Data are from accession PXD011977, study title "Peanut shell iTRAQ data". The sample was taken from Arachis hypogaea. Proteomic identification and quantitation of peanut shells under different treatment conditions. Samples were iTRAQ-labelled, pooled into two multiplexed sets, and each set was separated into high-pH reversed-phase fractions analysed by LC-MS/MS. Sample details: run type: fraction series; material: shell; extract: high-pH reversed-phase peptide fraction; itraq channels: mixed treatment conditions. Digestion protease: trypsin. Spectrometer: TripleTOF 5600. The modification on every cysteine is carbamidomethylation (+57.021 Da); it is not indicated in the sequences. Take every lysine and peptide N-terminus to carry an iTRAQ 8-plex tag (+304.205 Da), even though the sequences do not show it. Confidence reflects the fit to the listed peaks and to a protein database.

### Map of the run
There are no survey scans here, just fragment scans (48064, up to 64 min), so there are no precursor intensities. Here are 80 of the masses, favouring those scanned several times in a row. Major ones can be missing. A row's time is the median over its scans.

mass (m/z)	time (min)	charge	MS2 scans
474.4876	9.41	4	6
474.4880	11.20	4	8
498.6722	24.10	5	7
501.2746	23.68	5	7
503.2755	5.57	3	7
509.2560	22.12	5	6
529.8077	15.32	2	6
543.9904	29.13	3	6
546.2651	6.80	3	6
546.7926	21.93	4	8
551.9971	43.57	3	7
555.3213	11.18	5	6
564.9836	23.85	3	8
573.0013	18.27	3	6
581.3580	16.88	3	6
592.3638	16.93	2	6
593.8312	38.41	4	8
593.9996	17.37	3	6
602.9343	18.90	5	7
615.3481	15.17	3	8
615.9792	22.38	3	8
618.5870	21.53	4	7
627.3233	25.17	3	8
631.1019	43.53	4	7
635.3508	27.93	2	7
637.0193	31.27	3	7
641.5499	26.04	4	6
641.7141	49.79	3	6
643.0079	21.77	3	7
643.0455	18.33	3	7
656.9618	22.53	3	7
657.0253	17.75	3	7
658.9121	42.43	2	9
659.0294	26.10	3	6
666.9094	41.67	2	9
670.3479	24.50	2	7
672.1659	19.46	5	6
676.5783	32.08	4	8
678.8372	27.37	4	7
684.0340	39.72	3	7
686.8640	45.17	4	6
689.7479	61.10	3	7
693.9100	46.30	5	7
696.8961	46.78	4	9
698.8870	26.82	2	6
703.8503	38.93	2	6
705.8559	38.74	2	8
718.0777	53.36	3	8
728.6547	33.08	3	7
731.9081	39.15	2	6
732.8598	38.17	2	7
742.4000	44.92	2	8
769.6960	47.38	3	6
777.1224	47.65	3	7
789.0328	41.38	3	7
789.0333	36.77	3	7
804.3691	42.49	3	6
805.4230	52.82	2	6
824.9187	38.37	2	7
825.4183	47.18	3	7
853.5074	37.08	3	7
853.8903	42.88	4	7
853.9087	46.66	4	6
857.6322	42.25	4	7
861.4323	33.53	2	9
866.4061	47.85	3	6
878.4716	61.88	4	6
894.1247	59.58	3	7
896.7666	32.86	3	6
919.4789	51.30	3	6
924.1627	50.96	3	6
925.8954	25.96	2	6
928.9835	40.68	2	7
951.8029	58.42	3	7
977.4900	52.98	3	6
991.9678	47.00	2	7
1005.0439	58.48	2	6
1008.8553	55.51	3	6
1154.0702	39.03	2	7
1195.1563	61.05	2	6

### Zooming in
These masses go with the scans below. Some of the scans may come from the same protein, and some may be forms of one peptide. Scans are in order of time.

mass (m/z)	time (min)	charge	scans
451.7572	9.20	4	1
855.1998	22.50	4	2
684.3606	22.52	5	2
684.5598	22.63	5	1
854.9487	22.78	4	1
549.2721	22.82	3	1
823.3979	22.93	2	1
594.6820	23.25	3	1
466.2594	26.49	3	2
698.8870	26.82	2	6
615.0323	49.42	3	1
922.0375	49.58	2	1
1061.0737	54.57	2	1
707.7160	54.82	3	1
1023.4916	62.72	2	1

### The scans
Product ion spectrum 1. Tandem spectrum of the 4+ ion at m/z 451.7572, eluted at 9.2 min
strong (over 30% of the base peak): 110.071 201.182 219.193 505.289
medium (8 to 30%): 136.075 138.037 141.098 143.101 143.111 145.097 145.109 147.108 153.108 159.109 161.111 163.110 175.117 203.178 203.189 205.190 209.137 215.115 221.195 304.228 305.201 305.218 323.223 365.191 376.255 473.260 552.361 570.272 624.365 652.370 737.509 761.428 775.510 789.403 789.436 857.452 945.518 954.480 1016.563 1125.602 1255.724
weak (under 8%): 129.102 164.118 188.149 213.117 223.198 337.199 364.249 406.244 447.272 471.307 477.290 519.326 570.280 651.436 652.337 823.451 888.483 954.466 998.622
Potential peptides: {"AEFHVGAHVTK": "90%"}
Source protein: Cleavage and polyadenylation specificity factor 160 kDa subunit (Ahy_B05g074157, A0A444YY22)
Peak assignments: imm H = 110.071, b1 = 376.255, b6++ = 473.260, a2 = 477.290, b2 = 505.289, y2 = 552.361, a3 = 624.365, y3 = 651.436, b3 = 652.370, b5 = 888.483, b6 = 945.518, b7 = 1016.563

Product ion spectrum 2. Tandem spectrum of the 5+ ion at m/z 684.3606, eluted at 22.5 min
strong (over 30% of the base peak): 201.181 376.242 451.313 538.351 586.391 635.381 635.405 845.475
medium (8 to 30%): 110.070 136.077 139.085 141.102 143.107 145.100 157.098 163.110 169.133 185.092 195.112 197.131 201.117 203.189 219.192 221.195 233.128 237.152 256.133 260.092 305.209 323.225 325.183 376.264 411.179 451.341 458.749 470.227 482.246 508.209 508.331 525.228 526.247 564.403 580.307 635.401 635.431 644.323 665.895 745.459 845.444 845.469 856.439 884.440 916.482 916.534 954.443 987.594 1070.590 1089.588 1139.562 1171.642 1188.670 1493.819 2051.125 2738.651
Potential peptides: {"APISGDAATTMPPESNPYVSPAPVQPSK": "60%"}
Source protein: GRAM domain-containing protein (Ahy_A08g038490, A0A445BTK8), if the peptide is right
Peak assignments: imm Y = 136.077, internal-PISGD = 470.227, internal-PPESN = 525.228, y2 = 538.351, b3 = 586.391, y3 = 635.405, y4-H2O = 745.459, b6 = 845.469, b9-H2O = 1070.590

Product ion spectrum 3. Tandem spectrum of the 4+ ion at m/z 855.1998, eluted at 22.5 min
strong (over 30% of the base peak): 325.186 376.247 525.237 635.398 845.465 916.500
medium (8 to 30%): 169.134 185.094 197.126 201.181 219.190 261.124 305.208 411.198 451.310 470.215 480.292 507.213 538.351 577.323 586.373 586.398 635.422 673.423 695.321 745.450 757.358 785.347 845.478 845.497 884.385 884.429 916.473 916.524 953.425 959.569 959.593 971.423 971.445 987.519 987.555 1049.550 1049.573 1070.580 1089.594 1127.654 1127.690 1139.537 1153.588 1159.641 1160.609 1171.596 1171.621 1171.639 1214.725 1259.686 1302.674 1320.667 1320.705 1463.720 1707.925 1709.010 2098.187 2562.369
Potential peptides: {"APISGDAATTMPPESNPYVSPAPVQPSK": "90%"}
Source protein: GRAM domain-containing protein (Ahy_A08g038490, A0A445BTK8)
Peak assignments: internal-PV-CO = 169.134, internal-PV = 197.126, internal-PY = 261.124, internal-PVQ = 325.186, b1 = 376.247, y1 = 451.310, y6++ = 480.292, y2 = 538.351, y3 = 635.398, b4 = 673.423, y4-H2O = 745.450, b6 = 845.465, y5-NH3 = 845.497, b7 = 916.500, y6 = 959.593, b8 = 987.555, y17++ = 1049.550, b9-H2O = 1070.580, y8 = 1127.690, b10-H2O = 1171.621, y9 = 1214.725, b11-H2O = 1302.674, b11 = 1320.667

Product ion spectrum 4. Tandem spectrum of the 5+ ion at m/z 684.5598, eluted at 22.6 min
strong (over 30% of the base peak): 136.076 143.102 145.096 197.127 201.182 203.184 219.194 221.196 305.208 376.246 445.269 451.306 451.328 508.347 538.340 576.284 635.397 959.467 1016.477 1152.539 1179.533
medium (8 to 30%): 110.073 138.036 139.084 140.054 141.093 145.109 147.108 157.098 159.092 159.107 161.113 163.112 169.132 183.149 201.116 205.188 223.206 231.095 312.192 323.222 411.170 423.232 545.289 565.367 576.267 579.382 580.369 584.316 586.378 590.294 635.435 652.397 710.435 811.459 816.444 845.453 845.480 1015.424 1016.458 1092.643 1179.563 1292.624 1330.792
Potential peptides: {"APISGDAATTMPPESNPYVSPAPVQPSK via the M+1 peak": "45%", "APISGDAATTMPPESN(deam)PYVSPAPVQPSK": "10%"}
Source protein: GRAM domain-containing protein (Ahy_A08g038490, A0A445BTK8), if the peptide is right
Peak assignments, assuming the first: imm Y = 136.076, tag ion = 305.208, b1 = 376.246, y1 = 451.306, y2 = 538.340, b3 = 586.378, y3 = 635.397, b6 = 845.480

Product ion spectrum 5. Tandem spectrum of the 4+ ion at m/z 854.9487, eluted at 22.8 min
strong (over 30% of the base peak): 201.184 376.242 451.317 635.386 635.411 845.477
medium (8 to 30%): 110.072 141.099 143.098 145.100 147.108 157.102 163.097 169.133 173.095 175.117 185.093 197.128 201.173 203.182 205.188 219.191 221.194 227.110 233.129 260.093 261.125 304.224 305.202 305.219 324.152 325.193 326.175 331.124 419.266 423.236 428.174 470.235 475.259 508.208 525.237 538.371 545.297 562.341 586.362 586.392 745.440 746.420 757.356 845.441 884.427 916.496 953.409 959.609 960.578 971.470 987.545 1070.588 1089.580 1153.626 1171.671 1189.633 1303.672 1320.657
Potential peptides: {"APISGDAATTM(ox)PPESN(-nh3)PYVSPAPVQPSK": "20%", "APISGDAATTM(ox)PPESNPYVSPAPVQ(-nh3)PSK": "15%"}
Source protein: GRAM domain-containing protein (Ahy_A08g038490, A0A445BTK8), if the peptide is right
Peak assignments, assuming the first: y1 = 451.317, b3 = 586.392, y3 = 635.411, y4-H2O = 745.440, y4-NH3 = 746.420, b6 = 845.477, b7 = 916.496, b8 = 987.545, b9-H2O = 1070.588, b10 = 1189.633

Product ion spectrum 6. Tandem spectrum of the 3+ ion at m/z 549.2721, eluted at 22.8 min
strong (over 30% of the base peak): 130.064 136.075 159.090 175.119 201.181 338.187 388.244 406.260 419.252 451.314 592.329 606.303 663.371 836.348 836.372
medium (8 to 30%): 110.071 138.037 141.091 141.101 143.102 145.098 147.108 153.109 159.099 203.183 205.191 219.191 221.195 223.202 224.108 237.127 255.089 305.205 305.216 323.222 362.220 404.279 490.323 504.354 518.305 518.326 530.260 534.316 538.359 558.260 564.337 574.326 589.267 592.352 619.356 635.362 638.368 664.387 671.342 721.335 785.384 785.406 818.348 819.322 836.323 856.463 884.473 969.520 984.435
Potential peptides: {"TWAFNDGPNYR via the M+1 peak": "55%", "TWAFN(deam)DGPNYR": "45%"}
Source protein: mannan endo-1,4-beta-mannosidase (Ahy_A06g027237, A0A445CN38)
Peak assignments, assuming the first: imm Y = 136.075, imm W = 159.090, y1 = 175.119, y2 = 338.187, b1 = 406.260, a2 = 564.337, b2-H2O = 574.326, y5-NH3 = 589.267, b2 = 592.329, y5 = 606.303, b3 = 663.371, y6 = 721.335, y7-NH3 = 818.348

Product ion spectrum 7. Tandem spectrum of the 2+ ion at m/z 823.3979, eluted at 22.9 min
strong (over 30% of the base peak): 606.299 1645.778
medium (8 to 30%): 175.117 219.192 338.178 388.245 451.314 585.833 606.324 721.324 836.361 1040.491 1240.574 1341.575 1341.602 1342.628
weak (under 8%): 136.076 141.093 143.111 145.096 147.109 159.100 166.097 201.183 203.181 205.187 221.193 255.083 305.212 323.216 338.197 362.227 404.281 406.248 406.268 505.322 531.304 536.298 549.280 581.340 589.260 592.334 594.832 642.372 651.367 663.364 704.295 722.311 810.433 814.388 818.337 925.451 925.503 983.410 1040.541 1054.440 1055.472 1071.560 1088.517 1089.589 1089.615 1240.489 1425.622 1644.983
Potential peptides: {"TWAFN(deam)DGPNYR": "99%"}
Source protein: mannan endo-1,4-beta-mannosidase (Ahy_A06g027237, A0A445CN38)
Peak assignments: imm Y = 136.076, y1 = 175.117, tag ion = 305.212, y2 = 338.178, b1 = 406.268, y4 = 549.280, y5-NH3 = 589.260, b2 = 592.334, y5 = 606.299, b3 = 663.364, y6-NH3 = 704.295, y6 = 721.324, b4 = 810.433, prec-H2O++ = 814.388, y7-H2O = 818.337, y7 = 836.361, b5 = 925.451, y8 = 983.410, b6 = 1040.491, y9 = 1054.440, prec = 1645.778

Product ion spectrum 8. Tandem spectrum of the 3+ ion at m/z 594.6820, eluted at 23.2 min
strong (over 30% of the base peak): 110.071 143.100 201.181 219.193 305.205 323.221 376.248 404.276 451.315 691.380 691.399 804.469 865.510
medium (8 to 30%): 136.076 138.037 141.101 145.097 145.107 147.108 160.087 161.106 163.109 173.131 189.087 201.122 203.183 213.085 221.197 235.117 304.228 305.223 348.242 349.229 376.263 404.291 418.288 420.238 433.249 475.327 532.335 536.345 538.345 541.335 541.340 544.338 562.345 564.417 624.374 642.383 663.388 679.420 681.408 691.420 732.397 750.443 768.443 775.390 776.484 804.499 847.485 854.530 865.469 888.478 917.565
Potential peptides: {"AVSELIPSTEK": "98%"}
Source protein: WPP domain-containing protein (Ahy_B02g059146, A0A445AG80)
Peak assignments: b1 = 376.248, y5++ = 433.249, y1 = 451.315, b2 = 475.327, b3-H2O = 544.338, b3 = 562.345, y3-H2O = 663.388, y3 = 681.408, b4 = 691.399, y4-H2O = 750.443, y4 = 768.443, a5 = 776.484, b5 = 804.469, y5-H2O = 847.485, y5 = 865.510, b6 = 917.565

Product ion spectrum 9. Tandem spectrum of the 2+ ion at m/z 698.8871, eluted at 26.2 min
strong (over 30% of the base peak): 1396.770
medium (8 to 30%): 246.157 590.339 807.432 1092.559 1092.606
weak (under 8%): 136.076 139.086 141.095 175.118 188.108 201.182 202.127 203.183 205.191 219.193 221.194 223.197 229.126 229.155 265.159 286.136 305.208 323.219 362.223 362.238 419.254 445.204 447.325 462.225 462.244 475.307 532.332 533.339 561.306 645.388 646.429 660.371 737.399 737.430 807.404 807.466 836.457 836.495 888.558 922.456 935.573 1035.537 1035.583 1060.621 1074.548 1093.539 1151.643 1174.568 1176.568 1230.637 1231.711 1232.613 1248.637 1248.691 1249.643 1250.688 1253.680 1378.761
Potential peptides: {"GLDFVVSEAR": "99%"}
Source protein: mannan endo-1,4-beta-mannosidase (Ahy_A06g027237, A0A445CN38)
Peak assignments: y1 = 175.118, y2-NH3 = 229.126, y2 = 246.157, b1 = 362.238, y4-NH3 = 445.204, a2 = 447.325, y4 = 462.225, y5 = 561.306, b3 = 590.339, y6 = 660.371, b4 = 737.399, y7 = 807.432, b5 = 836.495, y8 = 922.456, y9 = 1035.537, b8 = 1151.643, prec = 1396.770

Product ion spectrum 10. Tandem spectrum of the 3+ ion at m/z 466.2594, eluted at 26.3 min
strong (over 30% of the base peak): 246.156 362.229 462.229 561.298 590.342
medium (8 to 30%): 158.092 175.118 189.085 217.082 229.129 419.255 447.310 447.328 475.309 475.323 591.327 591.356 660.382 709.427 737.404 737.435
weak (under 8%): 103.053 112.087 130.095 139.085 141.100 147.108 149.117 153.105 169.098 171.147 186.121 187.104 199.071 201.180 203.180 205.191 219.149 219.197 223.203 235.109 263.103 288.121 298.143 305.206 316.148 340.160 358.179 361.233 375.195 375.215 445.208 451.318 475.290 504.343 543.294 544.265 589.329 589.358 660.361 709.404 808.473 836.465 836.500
Same neutral mass as scan 9, at another charge and at about the same time. Shared peaks include scan 9's b1, b3, b4, y1, y2, y4, y5 and y6.
Potential peptides: {"GLDFVVSEAR": "99%"}
Source protein: mannan endo-1,4-beta-mannosidase (Ahy_A06g027237, A0A445CN38)
Peak assignments: imm R-NH3 = 112.087, y1-NH3 = 158.092, y1 = 175.118, internal-SE-CO = 189.085, internal-SE-H2O = 199.071, internal-SE = 217.082, y2-NH3 = 229.129, y2 = 246.156, internal-DF = 263.103, internal-VSE = 316.148, b1 = 362.229, y3 = 375.195, y4-NH3 = 445.208, a2 = 447.328, y4 = 462.229, b2 = 475.323, y5-H2O = 543.294, y5-NH3 = 544.265, y5 = 561.298, b3 = 590.342, y6 = 660.361, b4 = 737.404, b5 = 836.465

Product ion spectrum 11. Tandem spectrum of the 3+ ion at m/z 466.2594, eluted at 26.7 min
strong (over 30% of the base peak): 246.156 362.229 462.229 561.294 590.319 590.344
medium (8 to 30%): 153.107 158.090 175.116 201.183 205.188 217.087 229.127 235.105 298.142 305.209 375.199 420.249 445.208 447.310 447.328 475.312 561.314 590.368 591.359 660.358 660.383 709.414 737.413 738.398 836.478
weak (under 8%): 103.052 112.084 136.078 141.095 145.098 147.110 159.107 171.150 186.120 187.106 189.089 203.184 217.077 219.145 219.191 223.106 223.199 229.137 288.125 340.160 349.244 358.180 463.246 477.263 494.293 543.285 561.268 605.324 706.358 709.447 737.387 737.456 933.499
The same precursor as scan 10 and at about the same time. Shared peaks include scan 10's b4, b5, y1, y2, y3, y4, y5 and y6.
Potential peptides: {"GLDFVVSEAR": "99%"}
Source protein: mannan endo-1,4-beta-mannosidase (Ahy_A06g027237, A0A445CN38)
Peak assignments: y1-NH3 = 158.090, y1 = 175.116, internal-VS = 187.106, y4-NH3++ = 223.106, y2-NH3 = 229.127, y2 = 246.156, tag ion = 305.209, b1 = 362.229, y3 = 375.199, y4-NH3 = 445.208, a2 = 447.328, y4 = 462.229, b2 = 475.312, y5-H2O = 543.285, y5 = 561.294, b3 = 590.344, y6 = 660.358, a4 = 709.414, b4 = 737.413, b5 = 836.478

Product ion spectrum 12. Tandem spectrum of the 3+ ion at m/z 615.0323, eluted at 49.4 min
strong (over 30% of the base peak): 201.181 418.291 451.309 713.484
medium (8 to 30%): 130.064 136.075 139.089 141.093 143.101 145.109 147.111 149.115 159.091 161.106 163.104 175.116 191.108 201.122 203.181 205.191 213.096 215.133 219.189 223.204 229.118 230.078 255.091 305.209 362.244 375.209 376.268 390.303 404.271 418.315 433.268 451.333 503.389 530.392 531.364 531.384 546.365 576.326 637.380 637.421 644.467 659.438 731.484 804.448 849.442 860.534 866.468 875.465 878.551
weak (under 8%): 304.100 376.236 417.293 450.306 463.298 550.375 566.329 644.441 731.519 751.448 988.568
Potential peptides: {"LILSFVN(deam)NWK": "90%", "LILSFVNN(deam)WK": "10%"}
Source protein: mannan endo-1,4-beta-mannosidase (Ahy_A06g027237, A0A445CN38)
Peak assignments, assuming the first: imm W = 159.091, a1 = 390.303, b1 = 418.291, a2 = 503.389, b2 = 531.384, b3 = 644.467, b4-H2O = 713.484, b4 = 731.484, y3 = 751.448, y4-NH3 = 849.442, y4 = 866.468, b5 = 878.551

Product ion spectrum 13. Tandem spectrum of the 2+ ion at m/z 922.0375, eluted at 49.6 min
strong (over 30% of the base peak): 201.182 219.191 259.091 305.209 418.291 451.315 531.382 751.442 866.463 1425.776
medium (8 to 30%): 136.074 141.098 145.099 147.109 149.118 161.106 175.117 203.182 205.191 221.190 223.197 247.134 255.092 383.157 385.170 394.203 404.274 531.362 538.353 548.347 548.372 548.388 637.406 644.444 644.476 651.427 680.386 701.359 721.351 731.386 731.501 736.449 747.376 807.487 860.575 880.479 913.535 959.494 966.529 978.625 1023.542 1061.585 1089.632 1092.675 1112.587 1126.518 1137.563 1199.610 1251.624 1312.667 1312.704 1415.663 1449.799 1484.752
Same neutral mass as scan 12, in a different charge state and at about the same time. Shared peaks include that scan's b1, b2, b3, b4, y3 and y4.
Potential peptides: {"LILSFVN(deam)NWK": "90%"}
Source protein: mannan endo-1,4-beta-mannosidase (Ahy_A06g027237, A0A445CN38)
Peak assignments: b1 = 418.291, y1 = 451.315, b2 = 531.382, y2 = 637.406, b3 = 644.476, b4 = 731.501, y3 = 751.442, y4 = 866.463, prec-NH3++ = 913.535, b7 = 1092.675, y6 = 1112.587, y8 = 1312.704

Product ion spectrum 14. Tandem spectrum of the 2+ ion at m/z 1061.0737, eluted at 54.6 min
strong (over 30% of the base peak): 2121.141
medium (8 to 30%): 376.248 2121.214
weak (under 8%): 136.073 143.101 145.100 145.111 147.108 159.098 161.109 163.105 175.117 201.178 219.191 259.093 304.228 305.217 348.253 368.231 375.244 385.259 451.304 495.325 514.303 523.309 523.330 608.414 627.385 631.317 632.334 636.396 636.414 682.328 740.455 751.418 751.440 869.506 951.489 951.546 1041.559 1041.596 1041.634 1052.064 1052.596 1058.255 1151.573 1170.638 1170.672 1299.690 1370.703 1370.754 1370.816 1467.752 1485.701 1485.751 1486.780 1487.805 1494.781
Potential peptides: {"AFIDAEEATELLEPLR": "99%"}
Source protein: WPP domain-containing protein (Ahy_B02g059146, A0A445AG80)
Peak assignments: y1 = 175.117, a1 = 348.253, y3-NH3 = 368.231, b1 = 376.248, y3 = 385.259, a2 = 495.325, y4 = 514.303, b2 = 523.309, a3 = 608.414, y5 = 627.385, b3 = 636.396, y6 = 740.455, b4 = 751.418, y7 = 869.506, y9 = 1041.596, prec-H2O++ = 1052.064, b8 = 1151.573, y10 = 1170.638, y11 = 1299.690, y12 = 1370.703, y13-H2O = 1467.752, y13 = 1485.751, b11 = 1494.781, prec = 2121.141

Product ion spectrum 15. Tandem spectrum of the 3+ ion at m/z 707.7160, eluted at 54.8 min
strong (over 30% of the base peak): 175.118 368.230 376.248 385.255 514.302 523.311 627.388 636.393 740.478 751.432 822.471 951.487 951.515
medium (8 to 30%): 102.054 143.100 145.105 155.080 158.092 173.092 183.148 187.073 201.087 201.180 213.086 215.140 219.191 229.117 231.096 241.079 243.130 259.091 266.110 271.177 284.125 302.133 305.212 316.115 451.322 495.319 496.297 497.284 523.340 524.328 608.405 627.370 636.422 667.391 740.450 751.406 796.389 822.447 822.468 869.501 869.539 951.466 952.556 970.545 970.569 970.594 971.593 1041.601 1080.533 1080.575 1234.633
Same neutral mass as scan 14, in a different charge state and at about the same time. Shared peaks include that scan's b3, b4, y1, y3, y4, y5, y7 and y9.
Potential peptides: {"AFIDAEEATELLEPLR": "99%"}
Source protein: WPP domain-containing protein (Ahy_B02g059146, A0A445AG80)
Peak assignments: imm E = 102.054, internal-AT-H2O = 155.080, y1-NH3 = 158.092, internal-AT = 173.092, y1 = 175.118, internal-AE = 201.087, internal-TE-H2O = 213.086, internal-ID = 229.117, internal-TE = 231.096, internal-EE-H2O = 241.079, internal-EE = 259.091, y2-NH3 = 271.177, internal-EAT-H2O = 284.125, internal-EAT = 302.133, tag ion = 305.212, internal-DAE = 316.115, y3-NH3 = 368.230, b1 = 376.248, y3 = 385.255, a2 = 495.319, y4-H2O = 496.297, y4 = 514.302, b2 = 523.311, a3 = 608.405, y5 = 627.388, b3 = 636.393, y6 = 740.478, b4 = 751.432, b5 = 822.468, y7 = 869.501, b6 = 951.515, y8-H2O = 952.556, y8 = 970.545, y9 = 1041.601, b7 = 1080.533, b9-H2O = 1234.633

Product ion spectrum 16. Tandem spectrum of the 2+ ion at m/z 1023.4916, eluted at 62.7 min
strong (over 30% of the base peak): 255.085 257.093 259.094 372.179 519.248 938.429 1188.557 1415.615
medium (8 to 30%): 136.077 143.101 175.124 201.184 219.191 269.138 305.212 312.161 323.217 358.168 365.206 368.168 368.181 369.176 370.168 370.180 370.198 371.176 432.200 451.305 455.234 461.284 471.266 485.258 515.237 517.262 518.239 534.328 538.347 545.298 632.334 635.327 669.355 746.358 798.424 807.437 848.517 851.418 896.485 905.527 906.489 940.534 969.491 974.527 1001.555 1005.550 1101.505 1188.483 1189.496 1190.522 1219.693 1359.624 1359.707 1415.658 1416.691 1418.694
Potential peptides: unassigned

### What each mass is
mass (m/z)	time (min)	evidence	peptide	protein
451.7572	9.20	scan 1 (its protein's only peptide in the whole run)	AEFHVGAHVTK	Cleavage and polyadenylation specificity factor 160 kDa subunit (A0A444YY22) (rests on one peptide)
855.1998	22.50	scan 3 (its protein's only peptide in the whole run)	APISGDAATTMPPESNPYVSPAPVQPSK	GRAM domain-containing protein (A0A445BTK8) (rests on one peptide)
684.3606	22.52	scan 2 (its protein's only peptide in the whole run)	APISGDAATTMPPESNPYVSPAPVQPSK (uncertain)	GRAM domain-containing protein (A0A445BTK8), if the peptide is right (rests on one peptide)
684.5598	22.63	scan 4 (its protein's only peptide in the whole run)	APISGDAATTMPPESNPYVSPAPVQPSK via the M+1 peak (only a guess)	GRAM domain-containing protein (A0A445BTK8), if the peptide is right (rests on one peptide)
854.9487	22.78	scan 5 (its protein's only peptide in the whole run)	APISGDAATTM(ox)PPESN(-nh3)PYVSPAPVQPSK (only a guess)	GRAM domain-containing protein (A0A445BTK8), if the peptide is right (rests on one peptide)
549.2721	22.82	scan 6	TWAFNDGPNYR via the M+1 peak (uncertain)	mannan endo-1,4-beta-mannosidase (A0A445CN38)
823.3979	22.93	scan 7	TWAFN(deam)DGPNYR	mannan endo-1,4-beta-mannosidase (A0A445CN38)
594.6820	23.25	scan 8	AVSELIPSTEK	WPP domain-containing protein (A0A445AG80)
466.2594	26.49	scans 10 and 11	GLDFVVSEAR	mannan endo-1,4-beta-mannosidase (A0A445CN38)
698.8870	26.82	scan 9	GLDFVVSEAR	mannan endo-1,4-beta-mannosidase (A0A445CN38)
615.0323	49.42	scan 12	LILSFVN(deam)NWK (site uncertain)	mannan endo-1,4-beta-mannosidase (A0A445CN38)
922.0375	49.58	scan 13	LILSFVN(deam)NWK	mannan endo-1,4-beta-mannosidase (A0A445CN38)
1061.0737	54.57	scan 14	AFIDAEEATELLEPLR	WPP domain-containing protein (A0A445AG80)
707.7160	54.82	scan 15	AFIDAEEATELLEPLR	WPP domain-containing protein (A0A445AG80)
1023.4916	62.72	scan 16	no label	-

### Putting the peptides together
- Scans 6, 7, 9, 10, 11, 12 and 13: 3 peptides of mannan endo-1,4-beta-mannosidase (Ahy_A06g027237, A0A445CN38). These scans cover residues 101-111, 127-136 and 142-151 of its 422 residues.
- Scans 8, 14 and 15: 2 peptides of WPP domain-containing protein (Ahy_B02g059146, A0A445AG80). These scans cover residues 133-148 and 260-270 of its 533 residues.